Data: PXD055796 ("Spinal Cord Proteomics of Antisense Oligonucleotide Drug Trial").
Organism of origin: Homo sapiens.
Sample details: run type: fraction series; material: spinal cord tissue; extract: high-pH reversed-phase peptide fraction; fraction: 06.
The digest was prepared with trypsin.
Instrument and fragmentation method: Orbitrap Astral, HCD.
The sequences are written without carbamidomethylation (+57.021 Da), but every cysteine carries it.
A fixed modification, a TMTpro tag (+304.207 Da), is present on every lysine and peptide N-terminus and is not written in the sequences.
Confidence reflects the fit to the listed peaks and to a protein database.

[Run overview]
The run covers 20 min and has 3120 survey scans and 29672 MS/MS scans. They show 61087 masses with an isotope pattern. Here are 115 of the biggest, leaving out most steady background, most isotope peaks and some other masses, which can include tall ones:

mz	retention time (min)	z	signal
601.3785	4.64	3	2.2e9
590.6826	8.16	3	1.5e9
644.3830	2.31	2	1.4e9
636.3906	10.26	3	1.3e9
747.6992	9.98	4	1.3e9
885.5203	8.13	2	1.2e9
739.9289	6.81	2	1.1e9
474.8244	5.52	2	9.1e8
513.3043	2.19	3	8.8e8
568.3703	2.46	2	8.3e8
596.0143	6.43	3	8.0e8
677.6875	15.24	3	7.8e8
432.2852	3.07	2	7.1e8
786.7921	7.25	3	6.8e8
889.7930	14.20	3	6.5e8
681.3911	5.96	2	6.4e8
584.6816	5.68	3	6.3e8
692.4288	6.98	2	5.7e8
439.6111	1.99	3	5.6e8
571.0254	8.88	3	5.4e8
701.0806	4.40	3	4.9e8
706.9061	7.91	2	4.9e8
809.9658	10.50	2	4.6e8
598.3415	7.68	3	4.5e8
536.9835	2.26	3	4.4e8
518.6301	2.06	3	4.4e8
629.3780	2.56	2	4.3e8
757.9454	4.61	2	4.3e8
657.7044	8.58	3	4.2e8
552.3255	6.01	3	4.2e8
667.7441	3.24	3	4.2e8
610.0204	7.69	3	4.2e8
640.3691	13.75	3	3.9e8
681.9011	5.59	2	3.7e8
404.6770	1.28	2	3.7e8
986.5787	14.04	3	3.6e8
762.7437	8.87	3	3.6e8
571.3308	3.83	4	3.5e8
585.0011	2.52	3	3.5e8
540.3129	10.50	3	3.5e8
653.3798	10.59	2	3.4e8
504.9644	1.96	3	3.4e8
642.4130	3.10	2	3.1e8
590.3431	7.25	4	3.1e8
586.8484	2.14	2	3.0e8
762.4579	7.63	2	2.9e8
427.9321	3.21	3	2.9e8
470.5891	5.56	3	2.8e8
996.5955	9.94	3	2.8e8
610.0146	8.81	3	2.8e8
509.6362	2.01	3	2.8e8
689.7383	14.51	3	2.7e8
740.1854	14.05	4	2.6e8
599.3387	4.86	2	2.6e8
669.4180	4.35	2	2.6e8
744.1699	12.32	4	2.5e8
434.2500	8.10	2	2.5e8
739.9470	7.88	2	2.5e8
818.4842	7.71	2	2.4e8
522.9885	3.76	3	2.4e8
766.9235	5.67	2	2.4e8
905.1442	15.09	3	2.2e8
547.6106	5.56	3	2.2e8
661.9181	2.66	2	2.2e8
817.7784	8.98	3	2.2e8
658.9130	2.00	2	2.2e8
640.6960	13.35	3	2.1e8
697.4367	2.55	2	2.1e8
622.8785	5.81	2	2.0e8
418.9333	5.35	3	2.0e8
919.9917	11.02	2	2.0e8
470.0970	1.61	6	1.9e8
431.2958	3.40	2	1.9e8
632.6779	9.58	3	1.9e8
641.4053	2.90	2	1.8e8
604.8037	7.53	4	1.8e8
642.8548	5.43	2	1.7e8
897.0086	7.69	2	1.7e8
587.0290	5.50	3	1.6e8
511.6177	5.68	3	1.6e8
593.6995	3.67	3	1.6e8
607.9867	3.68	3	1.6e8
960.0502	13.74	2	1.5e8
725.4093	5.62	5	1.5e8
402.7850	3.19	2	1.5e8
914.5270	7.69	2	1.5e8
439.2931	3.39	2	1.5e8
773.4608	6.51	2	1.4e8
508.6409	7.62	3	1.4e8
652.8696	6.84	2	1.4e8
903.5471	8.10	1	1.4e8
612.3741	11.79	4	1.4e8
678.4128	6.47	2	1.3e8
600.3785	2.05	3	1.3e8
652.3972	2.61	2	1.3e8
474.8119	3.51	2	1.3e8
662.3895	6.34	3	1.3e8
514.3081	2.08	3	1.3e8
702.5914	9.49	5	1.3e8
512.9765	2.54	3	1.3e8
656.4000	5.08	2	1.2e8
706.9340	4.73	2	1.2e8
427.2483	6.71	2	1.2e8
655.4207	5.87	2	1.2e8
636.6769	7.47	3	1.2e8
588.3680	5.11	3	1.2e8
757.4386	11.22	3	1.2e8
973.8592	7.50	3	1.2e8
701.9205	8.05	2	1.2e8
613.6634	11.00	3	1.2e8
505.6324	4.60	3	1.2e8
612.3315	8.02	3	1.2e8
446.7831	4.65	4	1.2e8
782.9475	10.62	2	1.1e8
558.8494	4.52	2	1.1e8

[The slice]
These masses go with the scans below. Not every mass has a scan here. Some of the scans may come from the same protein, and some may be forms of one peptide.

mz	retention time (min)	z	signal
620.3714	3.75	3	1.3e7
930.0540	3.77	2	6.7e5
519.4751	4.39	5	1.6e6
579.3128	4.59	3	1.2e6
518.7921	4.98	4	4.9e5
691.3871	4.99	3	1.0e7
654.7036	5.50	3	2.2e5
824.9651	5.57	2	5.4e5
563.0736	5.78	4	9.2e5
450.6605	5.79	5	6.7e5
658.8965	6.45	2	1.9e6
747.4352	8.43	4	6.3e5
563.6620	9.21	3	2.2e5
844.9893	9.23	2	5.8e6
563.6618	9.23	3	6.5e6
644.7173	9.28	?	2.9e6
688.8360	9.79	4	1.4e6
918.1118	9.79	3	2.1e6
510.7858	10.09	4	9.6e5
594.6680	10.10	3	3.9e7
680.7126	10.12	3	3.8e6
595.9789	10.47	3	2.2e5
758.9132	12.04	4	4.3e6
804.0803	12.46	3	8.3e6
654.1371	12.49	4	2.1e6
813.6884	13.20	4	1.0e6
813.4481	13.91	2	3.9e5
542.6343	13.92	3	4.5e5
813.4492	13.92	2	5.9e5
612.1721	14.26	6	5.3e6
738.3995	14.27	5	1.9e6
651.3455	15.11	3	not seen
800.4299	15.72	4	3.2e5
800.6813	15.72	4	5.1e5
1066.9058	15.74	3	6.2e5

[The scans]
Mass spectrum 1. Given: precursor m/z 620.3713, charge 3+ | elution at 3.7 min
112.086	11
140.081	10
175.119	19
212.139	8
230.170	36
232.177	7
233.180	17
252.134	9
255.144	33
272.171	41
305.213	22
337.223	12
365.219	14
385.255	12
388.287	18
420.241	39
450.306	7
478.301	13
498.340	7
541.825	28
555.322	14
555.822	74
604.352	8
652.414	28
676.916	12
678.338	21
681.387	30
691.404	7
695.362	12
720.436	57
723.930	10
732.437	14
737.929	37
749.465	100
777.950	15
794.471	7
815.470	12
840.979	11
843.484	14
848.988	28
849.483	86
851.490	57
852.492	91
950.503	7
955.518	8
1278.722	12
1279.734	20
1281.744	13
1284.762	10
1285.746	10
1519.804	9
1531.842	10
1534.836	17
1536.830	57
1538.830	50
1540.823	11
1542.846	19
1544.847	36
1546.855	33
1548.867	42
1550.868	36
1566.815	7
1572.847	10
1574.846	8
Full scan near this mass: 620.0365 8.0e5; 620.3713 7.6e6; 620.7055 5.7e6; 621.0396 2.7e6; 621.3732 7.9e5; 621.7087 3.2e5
Likeliest peptide: DSGNKPPGLLPR
How sure: 99%
Not ruled out: -
Fragment ions: 749.465 y7+, 555.822 b5++, 720.436 y11++, 272.171 y2+, 420.241 b1+, 737.929 b9++, 255.144 y2-NH3+, 681.387 b8++, 652.414 y6+, 305.213 whole tag, 678.338 b4+, 175.119 y1+, 732.437 y7-NH3+, 365.219 int. PPGL, 478.301 int. PPGLL, 676.916 y10++, 385.255 y3+, 112.086 immonium R-NH3, 252.134 int. PPG, 604.352 b6++, 498.340 y4+, 691.404 int. SGNK, 794.471 b10++

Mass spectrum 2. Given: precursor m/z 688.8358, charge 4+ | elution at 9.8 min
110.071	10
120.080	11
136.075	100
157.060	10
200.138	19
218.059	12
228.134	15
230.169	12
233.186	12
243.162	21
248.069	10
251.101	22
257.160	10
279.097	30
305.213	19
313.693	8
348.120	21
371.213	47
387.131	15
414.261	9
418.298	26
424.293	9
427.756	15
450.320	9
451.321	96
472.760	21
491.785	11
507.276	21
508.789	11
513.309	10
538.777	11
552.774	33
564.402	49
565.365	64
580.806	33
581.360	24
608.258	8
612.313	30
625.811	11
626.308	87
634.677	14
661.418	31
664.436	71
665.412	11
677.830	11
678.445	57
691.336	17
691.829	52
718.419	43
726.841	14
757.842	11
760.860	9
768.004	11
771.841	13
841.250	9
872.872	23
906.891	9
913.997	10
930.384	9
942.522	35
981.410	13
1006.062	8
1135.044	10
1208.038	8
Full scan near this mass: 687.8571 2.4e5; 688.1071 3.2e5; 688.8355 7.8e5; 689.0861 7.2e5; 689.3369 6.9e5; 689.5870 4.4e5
Likeliest peptide: LYHPECFMCSDCGLNLK
How sure: 99%
Not ruled out: -
Fragment ions: 136.075 immonium Y, 451.321 y1+, 626.308 b7++, 678.445 y3+, 691.829 b8++, 564.402 y2+, 718.419 b3+, 552.774 b6++, 661.418 y3-NH3+, 418.298 b1+, 581.360 b2+, 872.872 b11++, 472.760 b5++, 305.213 whole tag, 200.138 int. LN-CO, 387.131 int. PEC, 228.134 int. LN, 771.841 b9++, 218.059 int. CG, 120.080 immonium F, 110.071 immonium H, 248.069 int. CS

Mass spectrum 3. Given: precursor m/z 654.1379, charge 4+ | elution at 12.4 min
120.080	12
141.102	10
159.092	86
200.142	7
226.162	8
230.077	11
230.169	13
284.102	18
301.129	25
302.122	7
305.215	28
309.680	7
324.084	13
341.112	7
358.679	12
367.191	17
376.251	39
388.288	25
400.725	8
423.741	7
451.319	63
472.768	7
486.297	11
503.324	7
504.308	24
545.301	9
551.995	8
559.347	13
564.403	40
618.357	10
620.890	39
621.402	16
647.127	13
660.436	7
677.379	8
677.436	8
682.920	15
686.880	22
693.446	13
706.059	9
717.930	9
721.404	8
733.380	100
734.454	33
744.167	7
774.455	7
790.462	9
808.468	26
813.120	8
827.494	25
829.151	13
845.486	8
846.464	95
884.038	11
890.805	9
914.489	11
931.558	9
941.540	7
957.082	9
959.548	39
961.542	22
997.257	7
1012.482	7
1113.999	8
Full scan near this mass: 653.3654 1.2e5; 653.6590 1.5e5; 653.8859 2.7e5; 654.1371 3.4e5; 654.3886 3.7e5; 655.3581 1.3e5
Likeliest peptide: AQNDLIWNIKDELK at M+1
How sure: 99%
Not ruled out: -
Fragment ions: 733.380 b4+, 846.464 b5+, 159.092 immonium W, 451.319 y1+, 564.403 y2+, 620.890 y5++, 959.548 b6+, 376.251 b1+, 734.454 y7++, 305.215 whole tag, 808.468 y4+, 827.494 y8++, 301.129 int. WN, 504.308 b2+, 693.446 y3+, 486.297 b2-H2O+, 230.077 int. ND, 884.038 y9++, 618.357 b3+, 931.558 a6+, 790.462 y4-H2O+, 677.436 y6++, 677.379 int. KDE, 551.995 y8+++, 226.162 y1++, 660.436 int. NIK, 941.540 b6-H2O+

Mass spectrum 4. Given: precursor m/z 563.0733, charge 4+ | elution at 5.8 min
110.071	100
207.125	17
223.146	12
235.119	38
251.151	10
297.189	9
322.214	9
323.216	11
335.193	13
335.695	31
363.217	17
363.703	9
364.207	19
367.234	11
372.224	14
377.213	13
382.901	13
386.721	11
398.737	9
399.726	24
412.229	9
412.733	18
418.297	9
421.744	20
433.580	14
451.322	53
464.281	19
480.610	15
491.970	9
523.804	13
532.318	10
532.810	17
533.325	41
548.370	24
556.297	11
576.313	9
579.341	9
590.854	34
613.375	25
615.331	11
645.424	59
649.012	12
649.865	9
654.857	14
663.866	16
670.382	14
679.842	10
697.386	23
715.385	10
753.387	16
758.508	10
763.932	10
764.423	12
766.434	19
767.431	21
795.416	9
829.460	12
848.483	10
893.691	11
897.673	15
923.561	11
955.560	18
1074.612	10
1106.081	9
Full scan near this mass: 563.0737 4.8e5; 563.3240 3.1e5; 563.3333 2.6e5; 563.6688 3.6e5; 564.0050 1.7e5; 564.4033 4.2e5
Likeliest peptide: IDHTAIHPHLLDMK
How sure: 99%
Not ruled out: -
Fragment ions: 110.071 immonium H, 451.322 y1+, 533.325 b2+, 335.695 b3++, 697.386 y3+, 421.744 b5++, 412.733 b5-H2O++, 955.560 b6+, 663.866 b9++, 480.610 b10+++, 670.382 b3+, 654.857 b9-H2O++, 377.213 b4-H2O++, 923.561 y5+, 1074.612 b7-H2O+, 579.341 y7++, 576.313 int. PHLLD, 418.297 b1+

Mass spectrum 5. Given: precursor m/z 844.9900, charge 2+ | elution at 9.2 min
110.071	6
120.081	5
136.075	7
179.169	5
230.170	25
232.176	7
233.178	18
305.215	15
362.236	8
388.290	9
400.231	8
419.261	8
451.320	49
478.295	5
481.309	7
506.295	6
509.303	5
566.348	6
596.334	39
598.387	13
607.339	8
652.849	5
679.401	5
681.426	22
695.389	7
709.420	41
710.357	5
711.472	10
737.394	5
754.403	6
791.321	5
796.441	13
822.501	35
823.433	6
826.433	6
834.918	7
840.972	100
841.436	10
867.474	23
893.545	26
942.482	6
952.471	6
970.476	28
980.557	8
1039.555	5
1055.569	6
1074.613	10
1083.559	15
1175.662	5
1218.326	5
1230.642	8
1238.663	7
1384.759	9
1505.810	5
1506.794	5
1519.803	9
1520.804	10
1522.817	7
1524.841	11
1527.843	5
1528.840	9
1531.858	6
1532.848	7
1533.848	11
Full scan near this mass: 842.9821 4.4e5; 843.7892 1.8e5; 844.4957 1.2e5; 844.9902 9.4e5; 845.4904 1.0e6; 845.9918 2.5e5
Likeliest peptide: GFSLLATEDK
How sure: 99%
Not ruled out: -
Fragment ions: 451.320 y1+, 709.420 b4+, 596.334 b3+, 822.501 b5+, 893.545 b6+, 867.474 y5+, 681.426 a4+, 305.215 whole tag, 796.441 y4+, 980.557 y6+, 362.236 b1+, 695.389 y3+, 481.309 a2+, 1238.663 b9+, 566.348 y2+, 120.081 immonium F, 509.303 b2+

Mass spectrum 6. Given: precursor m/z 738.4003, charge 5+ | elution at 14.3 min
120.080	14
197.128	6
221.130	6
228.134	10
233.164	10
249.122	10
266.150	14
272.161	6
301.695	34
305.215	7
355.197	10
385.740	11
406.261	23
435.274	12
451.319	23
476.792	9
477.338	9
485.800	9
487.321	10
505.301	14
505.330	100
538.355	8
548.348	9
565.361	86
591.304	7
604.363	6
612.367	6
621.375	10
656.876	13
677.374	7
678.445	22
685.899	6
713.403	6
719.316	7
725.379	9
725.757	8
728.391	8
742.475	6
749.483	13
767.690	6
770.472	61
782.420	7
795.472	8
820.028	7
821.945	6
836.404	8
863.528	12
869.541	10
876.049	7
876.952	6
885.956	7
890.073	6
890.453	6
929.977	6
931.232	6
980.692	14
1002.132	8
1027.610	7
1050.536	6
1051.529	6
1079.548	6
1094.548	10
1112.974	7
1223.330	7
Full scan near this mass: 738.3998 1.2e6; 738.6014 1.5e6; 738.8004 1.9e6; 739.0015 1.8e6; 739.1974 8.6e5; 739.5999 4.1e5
Likeliest peptide: TVPPAVTGITFLSGGQSEEEASINLNAINK + a sodium ion in place of a proton (+21.982 Da) (site open)
How sure: 40%
Not ruled out: -
Fragment ions: 505.330 b2+, 565.361 y2+, 770.472 b5+, 406.261 b1+, 451.319 y1+, 678.445 y3+, 120.080 immonium F, 266.150 int. PPA, 749.483 y4+, 863.528 y5+, 249.122 int. TF, 228.134 int. IN, 869.541 b6+, 487.321 b2-H2O+, 477.338 a2+, 885.956 y13++, 305.215 whole tag, 1027.610 b8+, 221.130 int. TF-CO, 876.952 y13-H2O++, 742.475 a5+, 197.128 int. VP, 272.161 int. AVT, 1050.536 y17++

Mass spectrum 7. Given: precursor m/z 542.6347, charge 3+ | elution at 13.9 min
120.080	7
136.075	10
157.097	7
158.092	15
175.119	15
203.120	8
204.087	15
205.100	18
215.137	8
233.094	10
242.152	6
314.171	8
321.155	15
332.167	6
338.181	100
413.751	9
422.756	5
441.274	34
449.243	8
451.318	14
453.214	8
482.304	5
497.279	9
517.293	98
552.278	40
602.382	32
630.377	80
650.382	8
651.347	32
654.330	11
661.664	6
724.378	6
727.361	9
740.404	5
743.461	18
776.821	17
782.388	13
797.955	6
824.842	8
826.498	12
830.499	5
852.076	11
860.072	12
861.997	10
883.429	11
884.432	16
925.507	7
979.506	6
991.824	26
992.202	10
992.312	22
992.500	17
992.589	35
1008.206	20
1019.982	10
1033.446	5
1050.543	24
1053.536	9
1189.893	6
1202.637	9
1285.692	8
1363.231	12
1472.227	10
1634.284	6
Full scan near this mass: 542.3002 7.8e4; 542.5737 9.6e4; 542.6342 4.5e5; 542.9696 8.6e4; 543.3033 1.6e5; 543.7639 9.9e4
Likeliest peptide: PDLLTMVVDYR
How sure: 99%
Not ruled out: -
Fragment ions: 338.181 y2+, 517.293 b2+, 630.377 b3+, 552.278 y4+, 651.347 y5+, 602.382 a3+, 205.100 int. TM-CO, 743.461 b4+, 321.155 y2-NH3+, 158.092 y1-NH3+, 175.119 y1+, 782.388 y6+, 826.498 b5-H2O+, 883.429 y7+, 136.075 immonium Y, 233.094 int. TM, 453.214 y3+, 215.137 int. LT, 314.171 int. VVD

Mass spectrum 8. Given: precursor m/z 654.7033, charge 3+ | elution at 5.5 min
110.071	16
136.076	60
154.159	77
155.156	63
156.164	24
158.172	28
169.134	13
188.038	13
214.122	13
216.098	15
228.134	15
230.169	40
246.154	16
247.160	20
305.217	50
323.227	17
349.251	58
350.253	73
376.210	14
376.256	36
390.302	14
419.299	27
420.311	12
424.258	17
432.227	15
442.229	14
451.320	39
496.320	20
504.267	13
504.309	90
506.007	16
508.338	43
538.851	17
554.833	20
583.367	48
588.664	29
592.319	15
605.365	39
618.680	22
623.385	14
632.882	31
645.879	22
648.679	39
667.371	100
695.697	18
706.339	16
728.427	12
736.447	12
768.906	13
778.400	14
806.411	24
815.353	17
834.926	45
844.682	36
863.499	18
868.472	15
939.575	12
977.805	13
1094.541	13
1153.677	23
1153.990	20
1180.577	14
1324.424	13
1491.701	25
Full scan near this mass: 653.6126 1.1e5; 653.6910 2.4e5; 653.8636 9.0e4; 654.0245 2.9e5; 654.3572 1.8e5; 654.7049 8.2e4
Likeliest peptide: AQYPVVNTNYGK
How sure: 99%
Not ruled out: -
Fragment ions: 667.371 b3+, 504.309 b2+, 136.076 immonium Y, 508.338 y2+, 451.320 y1+, 376.256 b1+, 863.499 b5+, 868.472 y5-H2O+

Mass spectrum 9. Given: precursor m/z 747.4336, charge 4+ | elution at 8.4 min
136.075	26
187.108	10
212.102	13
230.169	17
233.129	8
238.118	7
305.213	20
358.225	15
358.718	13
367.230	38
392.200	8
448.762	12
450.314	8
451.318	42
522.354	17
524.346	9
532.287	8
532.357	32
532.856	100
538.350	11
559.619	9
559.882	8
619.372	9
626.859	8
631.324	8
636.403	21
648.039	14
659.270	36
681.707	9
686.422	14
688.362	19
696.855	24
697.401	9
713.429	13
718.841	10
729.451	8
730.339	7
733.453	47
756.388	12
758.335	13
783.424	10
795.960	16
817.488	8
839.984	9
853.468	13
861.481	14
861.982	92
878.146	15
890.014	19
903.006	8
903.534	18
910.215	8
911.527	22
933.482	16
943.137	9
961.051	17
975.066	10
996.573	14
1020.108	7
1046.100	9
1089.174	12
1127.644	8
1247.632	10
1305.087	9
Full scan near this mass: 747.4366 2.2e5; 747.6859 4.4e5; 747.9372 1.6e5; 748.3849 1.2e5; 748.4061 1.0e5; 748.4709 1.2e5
Likeliest peptide: AR[+0.9840]VKPPEGYDVVAVYPNAK
How sure: 40%
Not ruled out: -
Fragment ions: 532.856 b4++, 861.982 b10++, 733.453 y4+, 451.318 y1+, 367.230 y4++, 659.270 int. PPEGYD, 136.075 immonium Y, 911.527 b11++, 636.403 y3+, 305.213 whole tag, 522.354 y2+, 961.051 b12++, 795.960 b9-NH3++, 996.573 b13++, 212.102 int. PN, 358.718 y4-NH3++, 853.468 b10-NH3++, 448.762 y5++, 524.346 b4-NH3++, 1046.100 b14++, 619.372 y3-NH3+, 903.006 b11-NH3++, 1127.644 b15++

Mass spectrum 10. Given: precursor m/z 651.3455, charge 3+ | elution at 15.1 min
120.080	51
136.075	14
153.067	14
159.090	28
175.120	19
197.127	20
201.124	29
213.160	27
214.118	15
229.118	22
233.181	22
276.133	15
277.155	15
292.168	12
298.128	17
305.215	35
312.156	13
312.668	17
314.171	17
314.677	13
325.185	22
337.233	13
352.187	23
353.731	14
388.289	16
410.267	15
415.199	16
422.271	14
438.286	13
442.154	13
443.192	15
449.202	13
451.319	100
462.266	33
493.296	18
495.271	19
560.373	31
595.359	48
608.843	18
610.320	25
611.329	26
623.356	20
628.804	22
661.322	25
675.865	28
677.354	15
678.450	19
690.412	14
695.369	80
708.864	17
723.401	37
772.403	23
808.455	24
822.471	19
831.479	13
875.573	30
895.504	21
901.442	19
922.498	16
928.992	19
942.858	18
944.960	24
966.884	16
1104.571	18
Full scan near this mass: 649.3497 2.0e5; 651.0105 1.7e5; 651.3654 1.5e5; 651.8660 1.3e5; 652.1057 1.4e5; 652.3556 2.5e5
Likeliest peptide: no reliable match

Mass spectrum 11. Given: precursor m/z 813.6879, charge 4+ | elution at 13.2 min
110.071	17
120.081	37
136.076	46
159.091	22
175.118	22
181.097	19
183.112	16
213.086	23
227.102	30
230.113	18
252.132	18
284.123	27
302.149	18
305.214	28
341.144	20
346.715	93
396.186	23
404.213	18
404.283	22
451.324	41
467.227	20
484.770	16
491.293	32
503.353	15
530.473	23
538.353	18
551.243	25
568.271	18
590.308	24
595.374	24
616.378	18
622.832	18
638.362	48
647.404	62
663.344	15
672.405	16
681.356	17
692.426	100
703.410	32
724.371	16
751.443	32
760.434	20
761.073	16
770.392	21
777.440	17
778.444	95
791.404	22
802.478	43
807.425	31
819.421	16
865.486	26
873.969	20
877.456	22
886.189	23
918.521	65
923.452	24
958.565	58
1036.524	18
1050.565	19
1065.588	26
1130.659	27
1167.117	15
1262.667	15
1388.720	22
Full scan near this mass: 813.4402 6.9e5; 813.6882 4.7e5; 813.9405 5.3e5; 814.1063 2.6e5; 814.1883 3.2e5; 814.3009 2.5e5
Likeliest peptide: VVGSMPTAGSAGSVPENLNLFPEPGSK at M+1
How sure: 65%
Not ruled out: VVGSMPTAGSAGSVPEN[+0.9840]LNLFPEPGSK (20%); VVGSMPTAGSAGSVPENLN[+0.9840]LFPEPGSK (15%)
Fragment ions for the first candidate: 692.426 y4+, 778.444 b5+, 346.715 y4++, 918.521 y6+, 647.404 b4+, 451.324 y1+, 120.081 immonium F, 703.410 y10++, 305.214 whole tag, 284.123 int. EPG, 1065.588 y7+, 595.374 y3+, 404.283 b1+, 1388.720 b13-H2O+, 341.144 int. PEN, 760.434 y11++, 230.113 int. TAG, 538.353 y2+, 568.271 int. PENLN, 681.356 int. PENLNL, 1262.667 b11+, 503.353 b2+

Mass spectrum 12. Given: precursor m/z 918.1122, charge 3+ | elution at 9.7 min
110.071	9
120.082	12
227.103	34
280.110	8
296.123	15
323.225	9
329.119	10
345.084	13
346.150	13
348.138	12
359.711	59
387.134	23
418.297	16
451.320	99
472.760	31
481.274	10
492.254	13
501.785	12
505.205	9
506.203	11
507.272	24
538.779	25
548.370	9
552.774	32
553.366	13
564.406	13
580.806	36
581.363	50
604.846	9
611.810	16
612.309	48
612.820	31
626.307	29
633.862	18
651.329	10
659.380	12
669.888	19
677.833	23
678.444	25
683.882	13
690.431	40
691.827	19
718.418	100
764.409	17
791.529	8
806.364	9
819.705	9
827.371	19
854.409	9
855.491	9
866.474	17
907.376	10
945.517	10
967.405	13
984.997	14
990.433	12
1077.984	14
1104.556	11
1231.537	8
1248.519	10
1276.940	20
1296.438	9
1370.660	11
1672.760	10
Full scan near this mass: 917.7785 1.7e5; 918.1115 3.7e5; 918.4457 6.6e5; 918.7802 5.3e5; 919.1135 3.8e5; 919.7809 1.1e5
The same neutral mass as scan 2, in a different charge state and at about the same time. The peaks in common include that scan's b3+, b5++, b6++, b7++, b8++, y1+, y2+ and y3+.
Likeliest peptide: LYHPECFMCSDCGLNLK
How sure: 99%
Not ruled out: -
Fragment ions: 718.418 b3+, 451.320 y1+, 359.711 b3++, 581.363 b2+, 690.431 a3+, 227.103 int. PE, 552.774 b6++, 472.760 b5++, 626.307 b7++, 678.444 y3+, 387.134 int. PEC, 691.827 b8++, 418.297 b1+, 1077.984 y15-NH3++, 564.406 y2+, 553.366 a2+, 120.082 immonium F, 1370.660 y9+, 1104.556 b6+, 806.364 b10-H2O++, 110.071 immonium H, 791.529 y4+

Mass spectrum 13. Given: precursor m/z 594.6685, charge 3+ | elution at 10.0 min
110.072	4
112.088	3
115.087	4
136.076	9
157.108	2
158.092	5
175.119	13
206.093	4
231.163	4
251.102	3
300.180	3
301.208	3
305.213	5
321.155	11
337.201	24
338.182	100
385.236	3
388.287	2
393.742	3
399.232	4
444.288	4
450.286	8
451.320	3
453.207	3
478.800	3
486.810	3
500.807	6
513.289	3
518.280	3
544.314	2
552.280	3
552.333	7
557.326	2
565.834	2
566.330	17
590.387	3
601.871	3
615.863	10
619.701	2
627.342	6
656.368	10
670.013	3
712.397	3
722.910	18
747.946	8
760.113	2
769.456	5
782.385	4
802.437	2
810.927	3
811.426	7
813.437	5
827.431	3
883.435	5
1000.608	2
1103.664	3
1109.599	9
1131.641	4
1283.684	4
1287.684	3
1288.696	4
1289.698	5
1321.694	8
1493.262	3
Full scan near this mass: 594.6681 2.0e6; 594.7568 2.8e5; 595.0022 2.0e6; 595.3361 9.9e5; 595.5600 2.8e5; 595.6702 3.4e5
Compared with scan 7, this peptide measures about 156.10 Da heavier. Recurring here: scan 7's y1+, y2+, y3+, y4+, y6+ and y7+.
Likeliest peptide: RPDLLTMVVDYR
How sure: 99%
Not ruled out: -
Fragment ions: 338.182 y2+, 337.201 b3++, 722.910 b10++, 566.330 b7++, 175.119 y1+, 321.155 y2-NH3+, 615.863 b8++, 656.368 b3-NH3+, 136.076 immonium Y, 1109.599 y9+, 450.286 b5++, 1321.694 y11+, 500.807 b6++, 883.435 y7+, 305.213 whole tag, 769.456 b4-NH3+, 158.092 y1-NH3+, 782.385 y6+, 1131.641 b7+, 231.163 b1++, 552.280 y4+, 453.207 y3+, 112.088 immonium R-NH3, 393.742 b4++, 157.108 y1-H2O+, 1000.608 b6+, 557.326 b7-H2O++

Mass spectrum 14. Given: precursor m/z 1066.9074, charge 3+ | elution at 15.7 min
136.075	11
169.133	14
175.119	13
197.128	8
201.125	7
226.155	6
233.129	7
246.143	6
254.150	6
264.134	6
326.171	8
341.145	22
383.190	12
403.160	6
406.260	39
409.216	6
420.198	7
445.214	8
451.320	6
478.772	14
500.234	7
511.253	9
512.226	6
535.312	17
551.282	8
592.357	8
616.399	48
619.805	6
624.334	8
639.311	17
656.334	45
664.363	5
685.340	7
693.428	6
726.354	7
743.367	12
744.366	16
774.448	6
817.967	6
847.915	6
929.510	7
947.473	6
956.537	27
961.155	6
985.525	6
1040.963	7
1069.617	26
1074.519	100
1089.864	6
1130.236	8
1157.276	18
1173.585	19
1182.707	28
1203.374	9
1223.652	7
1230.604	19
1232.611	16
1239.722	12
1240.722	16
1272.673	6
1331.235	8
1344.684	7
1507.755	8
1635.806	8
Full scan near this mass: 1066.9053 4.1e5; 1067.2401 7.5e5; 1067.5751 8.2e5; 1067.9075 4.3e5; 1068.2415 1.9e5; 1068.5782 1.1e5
Likeliest peptide: TPLPNEILGPVEQYLGVPYASPPTGER
How sure: 90%
Not ruled out: -
Fragment ions: 1074.519 y10+, 616.399 b3+, 656.334 y6+, 406.260 b1+, 1182.707 b8+, 956.537 b6+, 1069.617 b7+, 341.145 int. PNE, 1230.604 y12+, 1173.585 y11+, 639.311 y6-NH3+, 1240.722 b9+ isotope, 169.133 int. PV-CO, 175.119 y1+, 1239.722 b9+, 743.367 y7+, 383.190 int. GPVE, 136.075 immonium Y, 197.128 int. PV, 326.171 int. PVE, 551.282 int. PLPNE, 624.334 int. PNEILG, 254.150 int. GPV, 664.363 int. PLPNEI

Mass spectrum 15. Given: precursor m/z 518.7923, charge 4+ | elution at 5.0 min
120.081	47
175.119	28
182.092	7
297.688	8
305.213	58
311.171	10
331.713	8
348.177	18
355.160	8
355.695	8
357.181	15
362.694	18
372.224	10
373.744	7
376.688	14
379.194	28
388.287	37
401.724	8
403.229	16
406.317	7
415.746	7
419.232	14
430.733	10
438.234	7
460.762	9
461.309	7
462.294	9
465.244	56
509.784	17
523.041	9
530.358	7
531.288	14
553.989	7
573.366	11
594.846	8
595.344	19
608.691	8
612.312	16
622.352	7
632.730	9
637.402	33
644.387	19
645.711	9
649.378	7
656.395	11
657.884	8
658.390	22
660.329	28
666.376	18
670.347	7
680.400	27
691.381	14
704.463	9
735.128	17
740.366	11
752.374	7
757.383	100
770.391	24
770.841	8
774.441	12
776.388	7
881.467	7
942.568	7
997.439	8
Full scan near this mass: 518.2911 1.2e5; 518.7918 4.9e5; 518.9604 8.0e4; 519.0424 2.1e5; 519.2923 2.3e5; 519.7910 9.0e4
Likeliest peptide: CFTGLKPEQVER
How sure: 99%
Not ruled out: -
Fragment ions: 757.383 y6+, 305.213 whole tag, 465.244 b1+, 120.081 immonium F, 175.119 y1+, 379.194 y6++, 660.329 y5+, 680.400 y9++, 658.390 b6++, 595.344 y7++, 403.229 y3+, 612.312 b2+, 531.288 y4+, 691.381 parent+++, 704.463 int. TGLK, 355.160 int. PEQ, 752.374 b4-H2O+, 530.358 int. KP, 649.378 b6-H2O++

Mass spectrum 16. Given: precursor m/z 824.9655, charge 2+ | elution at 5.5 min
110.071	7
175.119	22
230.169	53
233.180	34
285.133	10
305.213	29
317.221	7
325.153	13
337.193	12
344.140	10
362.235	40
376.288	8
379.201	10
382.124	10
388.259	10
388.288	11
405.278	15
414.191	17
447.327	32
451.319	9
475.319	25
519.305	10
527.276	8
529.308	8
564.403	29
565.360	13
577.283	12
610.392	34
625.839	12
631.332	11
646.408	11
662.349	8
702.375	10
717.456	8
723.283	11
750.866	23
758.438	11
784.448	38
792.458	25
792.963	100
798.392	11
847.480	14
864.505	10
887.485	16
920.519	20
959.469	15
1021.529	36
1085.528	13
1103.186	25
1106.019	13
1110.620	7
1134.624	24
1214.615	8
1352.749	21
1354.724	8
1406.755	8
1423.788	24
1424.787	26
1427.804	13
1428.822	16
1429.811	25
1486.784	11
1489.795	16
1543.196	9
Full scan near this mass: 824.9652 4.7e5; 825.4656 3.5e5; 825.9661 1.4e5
Likeliest peptide: GLYM[+15.9949]ANDLK
How sure: 70%
Not ruled out: -
Fragment ions: 792.963 parent-CH4SO++, 362.235 b1+, 1021.529 b7-CH4SO+, 610.392 a3+, 447.327 a2+, 564.403 y2+, 305.213 whole tag, 475.319 b2+, 792.458 b5-CH4SO+, 847.480 y5-NH3+, 1085.528 b7+, 864.505 y5+, 451.319 y1+

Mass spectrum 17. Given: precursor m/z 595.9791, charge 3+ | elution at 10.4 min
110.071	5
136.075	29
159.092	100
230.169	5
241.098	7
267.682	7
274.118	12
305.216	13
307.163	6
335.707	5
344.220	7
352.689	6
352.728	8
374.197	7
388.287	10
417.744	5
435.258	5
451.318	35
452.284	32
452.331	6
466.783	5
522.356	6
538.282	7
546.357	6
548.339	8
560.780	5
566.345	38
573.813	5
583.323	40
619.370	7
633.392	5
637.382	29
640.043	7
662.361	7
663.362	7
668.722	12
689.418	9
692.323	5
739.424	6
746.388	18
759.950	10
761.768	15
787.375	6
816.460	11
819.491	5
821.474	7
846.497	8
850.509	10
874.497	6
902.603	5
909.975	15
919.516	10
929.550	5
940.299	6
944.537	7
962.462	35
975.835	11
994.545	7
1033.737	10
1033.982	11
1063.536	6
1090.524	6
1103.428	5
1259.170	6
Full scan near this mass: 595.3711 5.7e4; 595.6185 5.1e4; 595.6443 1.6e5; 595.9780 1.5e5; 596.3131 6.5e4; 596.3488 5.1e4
Likeliest peptide: FMYTDWADK at M+1
How sure: 99%
Not ruled out: -
Fragment ions: 159.092 immonium W, 583.323 b2+, 566.345 y2+, 962.462 b5+, 451.318 y1+, 452.284 b1+, 637.382 y3+, 136.075 immonium Y, 746.388 b3+, 305.216 whole tag, 548.339 y2-H2O+, 619.370 y3-H2O+

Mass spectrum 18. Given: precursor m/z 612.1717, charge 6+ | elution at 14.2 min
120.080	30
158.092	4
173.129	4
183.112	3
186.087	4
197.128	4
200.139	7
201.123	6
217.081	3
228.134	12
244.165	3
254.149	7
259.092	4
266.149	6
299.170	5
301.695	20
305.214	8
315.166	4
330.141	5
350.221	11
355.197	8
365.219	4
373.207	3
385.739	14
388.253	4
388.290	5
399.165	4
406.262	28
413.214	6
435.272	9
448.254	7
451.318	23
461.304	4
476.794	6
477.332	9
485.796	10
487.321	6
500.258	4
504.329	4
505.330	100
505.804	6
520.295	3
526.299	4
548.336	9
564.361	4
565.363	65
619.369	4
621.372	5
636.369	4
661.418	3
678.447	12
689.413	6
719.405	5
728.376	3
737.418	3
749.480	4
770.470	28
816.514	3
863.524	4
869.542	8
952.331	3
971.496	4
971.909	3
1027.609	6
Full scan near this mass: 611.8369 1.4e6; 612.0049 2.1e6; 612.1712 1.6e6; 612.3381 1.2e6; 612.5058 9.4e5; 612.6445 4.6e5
Likeliest peptide: TVPPAVTGITFLSGGQSEEEASINLNAINK at M+2
How sure: 90%
Not ruled out: -
Fragment ions: 505.330 b2+, 565.363 y2+, 120.080 immonium F, 770.470 b5+, 406.262 b1+, 451.318 y1+, 228.134 int. IN, 678.447 y3+, 548.336 y2-NH3+, 477.332 a2+, 305.214 whole tag, 869.542 b6+, 200.139 int. IN-CO, 413.214 int. NLNA, 201.123 int. VT, 266.149 int. PPA, 487.321 b2-H2O+, 1027.609 b8+, 330.141 int. SGGQ, 299.170 int. LNA, 315.166 int. SIN, 365.219 int. VPPA, 749.480 y4+, 173.129 int. VT-CO, 197.128 int. VP, 863.524 y5+, 259.092 int. EE, 158.092 int. GQ-CO, 186.087 int. GQ, 737.418 y11-NH3++, 217.081 int. SE, 183.112 int. VT-H2O, 661.418 y3-NH3+, 373.207 int. TGIT

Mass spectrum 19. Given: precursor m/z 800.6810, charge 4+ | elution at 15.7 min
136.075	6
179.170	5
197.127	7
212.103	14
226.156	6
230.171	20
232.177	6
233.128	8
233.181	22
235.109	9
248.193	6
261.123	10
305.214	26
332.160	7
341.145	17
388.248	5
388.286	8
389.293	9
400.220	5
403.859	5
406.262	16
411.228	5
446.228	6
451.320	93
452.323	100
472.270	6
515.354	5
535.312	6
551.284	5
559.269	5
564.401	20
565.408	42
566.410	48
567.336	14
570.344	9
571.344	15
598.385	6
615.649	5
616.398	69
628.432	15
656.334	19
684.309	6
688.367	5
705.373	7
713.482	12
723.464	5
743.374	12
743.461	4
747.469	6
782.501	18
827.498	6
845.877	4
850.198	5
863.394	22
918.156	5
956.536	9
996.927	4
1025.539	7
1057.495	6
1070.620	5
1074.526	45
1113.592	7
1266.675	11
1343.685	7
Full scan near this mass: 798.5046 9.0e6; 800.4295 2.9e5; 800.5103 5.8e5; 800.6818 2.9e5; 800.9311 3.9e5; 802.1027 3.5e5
Likeliest peptide: TPLPNEILGPVEQYLGVPYASPPTGER at M+1
How sure: 90%
Not ruled out: -
Fragment ions: 616.398 b3+, 1074.526 y10+, 305.214 whole tag, 656.334 y6+, 341.145 int. PNE, 406.262 b1+, 743.374 y7+, 956.536 b6+, 1113.592 y21-NH3++, 332.160 int. PYA, 1343.685 y13+, 827.498 b5+, 136.075 immonium Y, 1057.495 y10-NH3+, 598.385 b3-H2O+, 551.284 int. PLPNE

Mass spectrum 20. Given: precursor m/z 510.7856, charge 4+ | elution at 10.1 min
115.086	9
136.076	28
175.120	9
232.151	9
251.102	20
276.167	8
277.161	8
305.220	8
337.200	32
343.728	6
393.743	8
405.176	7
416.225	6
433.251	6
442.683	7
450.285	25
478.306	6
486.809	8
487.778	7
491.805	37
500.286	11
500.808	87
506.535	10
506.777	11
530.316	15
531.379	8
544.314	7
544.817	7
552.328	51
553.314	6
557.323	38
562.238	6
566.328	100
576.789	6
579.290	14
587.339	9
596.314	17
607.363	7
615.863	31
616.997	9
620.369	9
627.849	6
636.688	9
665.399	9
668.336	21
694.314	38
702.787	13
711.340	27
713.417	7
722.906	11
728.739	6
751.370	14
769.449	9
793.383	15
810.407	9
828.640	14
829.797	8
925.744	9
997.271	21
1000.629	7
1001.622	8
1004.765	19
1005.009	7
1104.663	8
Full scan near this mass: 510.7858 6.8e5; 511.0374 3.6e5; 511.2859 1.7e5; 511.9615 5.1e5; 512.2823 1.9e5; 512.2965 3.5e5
Compared with scan 13, the neutral mass is about 258.13 Da heavier. Shared peaks include that scan's b3++, b4++, b5++, b6++, b7++, b8++, b10++ and y1+. Moved by the same mass: scan 13's y2+ to 596.314 (y4+ here), y3+ to 711.340 (y5+ here), y4+ to 810.407 (y6+ here).
Likeliest peptide: RPDLLTMVVDYR[+0.9840]TR
How sure: 90%
Not ruled out: -
Fragment ions: 566.328 b7++, 500.808 b6++, 694.314 y5-NH3+, 557.323 b7-H2O++, 491.805 b6-H2O++, 337.200 b3++, 615.863 b8++, 136.076 immonium Y, 711.340 y5+, 450.285 b5++, 596.314 y4+, 793.383 y6-NH3+, 579.290 y4-NH3+, 722.906 b10++, 810.407 y6+, 769.449 b4-NH3+, 175.120 y1+, 665.399 b9++, 393.743 b4++, 276.167 y2+, 433.251 y3+, 416.225 y3-NH3+

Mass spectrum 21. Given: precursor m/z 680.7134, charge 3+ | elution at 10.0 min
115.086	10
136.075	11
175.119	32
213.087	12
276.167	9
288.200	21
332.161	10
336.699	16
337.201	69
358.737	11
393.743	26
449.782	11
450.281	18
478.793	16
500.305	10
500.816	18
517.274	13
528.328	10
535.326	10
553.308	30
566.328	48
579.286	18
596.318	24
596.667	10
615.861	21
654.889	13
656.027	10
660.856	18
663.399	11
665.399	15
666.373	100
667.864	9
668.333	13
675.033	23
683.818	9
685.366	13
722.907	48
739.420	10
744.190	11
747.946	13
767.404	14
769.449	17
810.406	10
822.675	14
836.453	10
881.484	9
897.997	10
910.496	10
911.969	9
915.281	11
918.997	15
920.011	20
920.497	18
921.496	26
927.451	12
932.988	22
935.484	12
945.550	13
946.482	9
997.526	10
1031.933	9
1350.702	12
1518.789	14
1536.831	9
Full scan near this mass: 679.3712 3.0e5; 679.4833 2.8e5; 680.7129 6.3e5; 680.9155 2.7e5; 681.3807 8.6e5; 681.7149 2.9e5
Same neutral mass as scan 20, at another charge and at about the same time. Recurring here: that scan's b7++, b8++, b9++, b10++, y1+, y2+, y4+ and y6+.
Likeliest peptide: RPDLLTMVVDYR[+0.9840]TR
How sure: 90%
Not ruled out: -
Fragment ions: 337.201 b3++, 566.328 b7++, 722.907 b10++, 175.119 y1+, 393.743 b4++, 596.318 y4+, 675.033 parent-NH3+++, 615.861 b8++, 579.286 y4-NH3+, 500.816 b6++, 450.281 b5++, 769.449 b4-NH3+, 665.399 b9++, 1350.702 y11-NH3+, 136.075 immonium Y, 332.161 int. TMV, 810.406 y6+, 276.167 y2+

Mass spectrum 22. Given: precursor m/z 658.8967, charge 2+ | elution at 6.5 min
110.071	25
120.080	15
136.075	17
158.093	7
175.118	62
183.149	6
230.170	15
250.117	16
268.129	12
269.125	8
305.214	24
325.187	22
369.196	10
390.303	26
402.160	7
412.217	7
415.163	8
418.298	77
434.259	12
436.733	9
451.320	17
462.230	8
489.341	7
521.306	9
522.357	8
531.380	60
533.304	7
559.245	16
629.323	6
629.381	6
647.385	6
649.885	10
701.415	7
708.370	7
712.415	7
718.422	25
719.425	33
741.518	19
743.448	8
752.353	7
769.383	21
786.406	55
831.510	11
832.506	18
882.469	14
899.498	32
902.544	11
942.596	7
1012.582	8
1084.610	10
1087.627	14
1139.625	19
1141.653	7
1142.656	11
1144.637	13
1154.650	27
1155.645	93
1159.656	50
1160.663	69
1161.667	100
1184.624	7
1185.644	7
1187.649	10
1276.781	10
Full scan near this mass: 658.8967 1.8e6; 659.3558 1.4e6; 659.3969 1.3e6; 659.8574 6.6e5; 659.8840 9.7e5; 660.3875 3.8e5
Likeliest peptide: ILPLNSAER
How sure: 90%
Not ruled out: -
Fragment ions: 418.298 b1+, 175.118 y1+, 531.380 b2+, 786.406 y7+, 899.498 y8+, 390.303 a1+, 305.214 whole tag, 325.187 int. PLN, 769.383 y7-NH3+, 741.518 b4+, 559.245 y5-NH3+, 882.469 y8-NH3+, 649.885 parent-H2O++, 462.230 y4+, 942.596 b6+, 412.217 int. PLNS, 402.160 int. NSAE, 158.093 y1-NH3+

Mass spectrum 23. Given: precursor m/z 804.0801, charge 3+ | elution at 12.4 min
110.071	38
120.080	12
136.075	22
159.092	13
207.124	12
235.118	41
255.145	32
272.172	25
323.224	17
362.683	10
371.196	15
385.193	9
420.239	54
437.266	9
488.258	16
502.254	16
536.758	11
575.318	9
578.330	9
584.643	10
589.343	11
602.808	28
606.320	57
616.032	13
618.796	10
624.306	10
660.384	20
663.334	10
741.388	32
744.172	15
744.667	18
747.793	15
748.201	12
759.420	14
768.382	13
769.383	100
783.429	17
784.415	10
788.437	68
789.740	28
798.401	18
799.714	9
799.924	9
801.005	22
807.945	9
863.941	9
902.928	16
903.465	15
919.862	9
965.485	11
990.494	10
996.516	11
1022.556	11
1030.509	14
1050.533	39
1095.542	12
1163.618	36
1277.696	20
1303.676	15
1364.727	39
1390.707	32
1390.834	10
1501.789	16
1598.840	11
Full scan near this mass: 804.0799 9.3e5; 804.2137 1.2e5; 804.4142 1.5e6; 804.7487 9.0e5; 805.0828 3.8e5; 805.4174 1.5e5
Likeliest peptide: DWYPHSRLFDQAFGLPR at M+1
How sure: 90%
Not ruled out: -
Fragment ions: 769.383 b3+, 788.437 y7+, 606.320 b2+, 420.239 b1+, 235.118 int. PH, 1050.533 y9+, 110.071 immonium H, 1163.618 y10+, 741.388 a3+, 255.145 y2-NH3+, 272.172 y2+, 136.075 immonium Y, 660.384 y6+, 502.254 b5++, 903.465 y8+, 159.092 immonium W, 120.080 immonium F, 207.124 int. PH-CO, 589.343 y5+, 536.758 b6-H2O++, 578.330 a2+

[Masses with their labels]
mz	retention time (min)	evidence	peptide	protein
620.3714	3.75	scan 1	DSGNKPPGLLPR	GSTK1
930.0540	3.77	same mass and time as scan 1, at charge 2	DSGNKPPGLLPR	GSTK1
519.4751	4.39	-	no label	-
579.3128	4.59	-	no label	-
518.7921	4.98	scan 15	CFTGLKPEQVER	GOT2
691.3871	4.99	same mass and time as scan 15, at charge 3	CFTGLKPEQVER	GOT2
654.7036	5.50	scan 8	AQYPVVNTNYGK	NLGN4X (or a close relative)
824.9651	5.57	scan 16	GLYM[+15.9949]ANDLK (uncertain)	GSTK1, if the peptide is right
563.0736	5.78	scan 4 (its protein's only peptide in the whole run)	IDHTAIHPHLLDMK	DENND5A (rests on one peptide)
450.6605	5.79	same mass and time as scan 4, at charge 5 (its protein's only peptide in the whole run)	IDHTAIHPHLLDMK	DENND5A (rests on one peptide)
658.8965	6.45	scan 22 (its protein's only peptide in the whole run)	ILPLNSAER	TMEM150C (rests on one peptide)
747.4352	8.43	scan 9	AR[+0.9840]VKPPEGYDVVAVYPNAK (only a guess)	PDLIM4, if the peptide is right
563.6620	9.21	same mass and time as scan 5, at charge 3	GFSLLATEDK	PARP1
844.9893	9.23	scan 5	GFSLLATEDK	PARP1
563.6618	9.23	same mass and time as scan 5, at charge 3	GFSLLATEDK	PARP1
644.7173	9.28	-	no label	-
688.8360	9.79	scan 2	LYHPECFMCSDCGLNLK	PDLIM4
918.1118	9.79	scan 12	LYHPECFMCSDCGLNLK	PDLIM4
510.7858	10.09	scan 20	RPDLLTMVVDYR[+0.9840]TR	PEA15
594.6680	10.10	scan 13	RPDLLTMVVDYR	PEA15
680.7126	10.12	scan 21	RPDLLTMVVDYR[+0.9840]TR	PEA15
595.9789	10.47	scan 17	FMYTDWADK at M+1	NLGN4X (or a close relative)
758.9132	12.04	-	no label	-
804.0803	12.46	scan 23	DWYPHSRLFDQAFGLPR at M+1	HSPB1
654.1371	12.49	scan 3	AQNDLIWNIKDELK at M+1	PARP1
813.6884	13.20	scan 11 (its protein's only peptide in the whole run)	VVGSMPTAGSAGSVPENLNLFPEPGSK at M+1 (uncertain)	SMAP2 (rests on one peptide)
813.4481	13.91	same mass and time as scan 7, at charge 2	PDLLTMVVDYR	PEA15
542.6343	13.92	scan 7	PDLLTMVVDYR	PEA15
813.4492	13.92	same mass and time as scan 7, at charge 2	PDLLTMVVDYR	PEA15
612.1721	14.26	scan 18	TVPPAVTGITFLSGGQSEEEASINLNAINK at M+2	ALDOA
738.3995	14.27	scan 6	TVPPAVTGITFLSGGQSEEEASINLNAINK with a sodium ion in place of a proton (+21.982 Da); the site is not settled (only a guess)	ALDOA, if the peptide is right
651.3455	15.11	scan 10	no label	-
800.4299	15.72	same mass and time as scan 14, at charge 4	TPLPNEILGPVEQYLGVPYASPPTGER	NLGN4X
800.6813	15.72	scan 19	TPLPNEILGPVEQYLGVPYASPPTGER at M+1	NLGN4X
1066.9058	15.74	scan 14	TPLPNEILGPVEQYLGVPYASPPTGER	NLGN4X

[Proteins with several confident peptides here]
- Scans 3 and 5: 2 peptides of Poly [ADP-ribose] polymerase 1 (PARP1, P09874). These scans cover residues 183-192 and 240-253 of its 1014 residues.
- Scans 7, 13, 20 and 21: 3 peptides of Astrocytic phosphoprotein PEA-15 (PEA15, Q15121). These scans cover residues 72-85 of its 130 residues.
- Scans 8, 14, 17 and 19: 3 peptides of Neuroligin-4, X-linked (NLGN4X, Q8N0W4). These scans cover residues 43-54, 60-86 and 422-430 of its 816 residues. 2 of the peptides could also come from a close relative.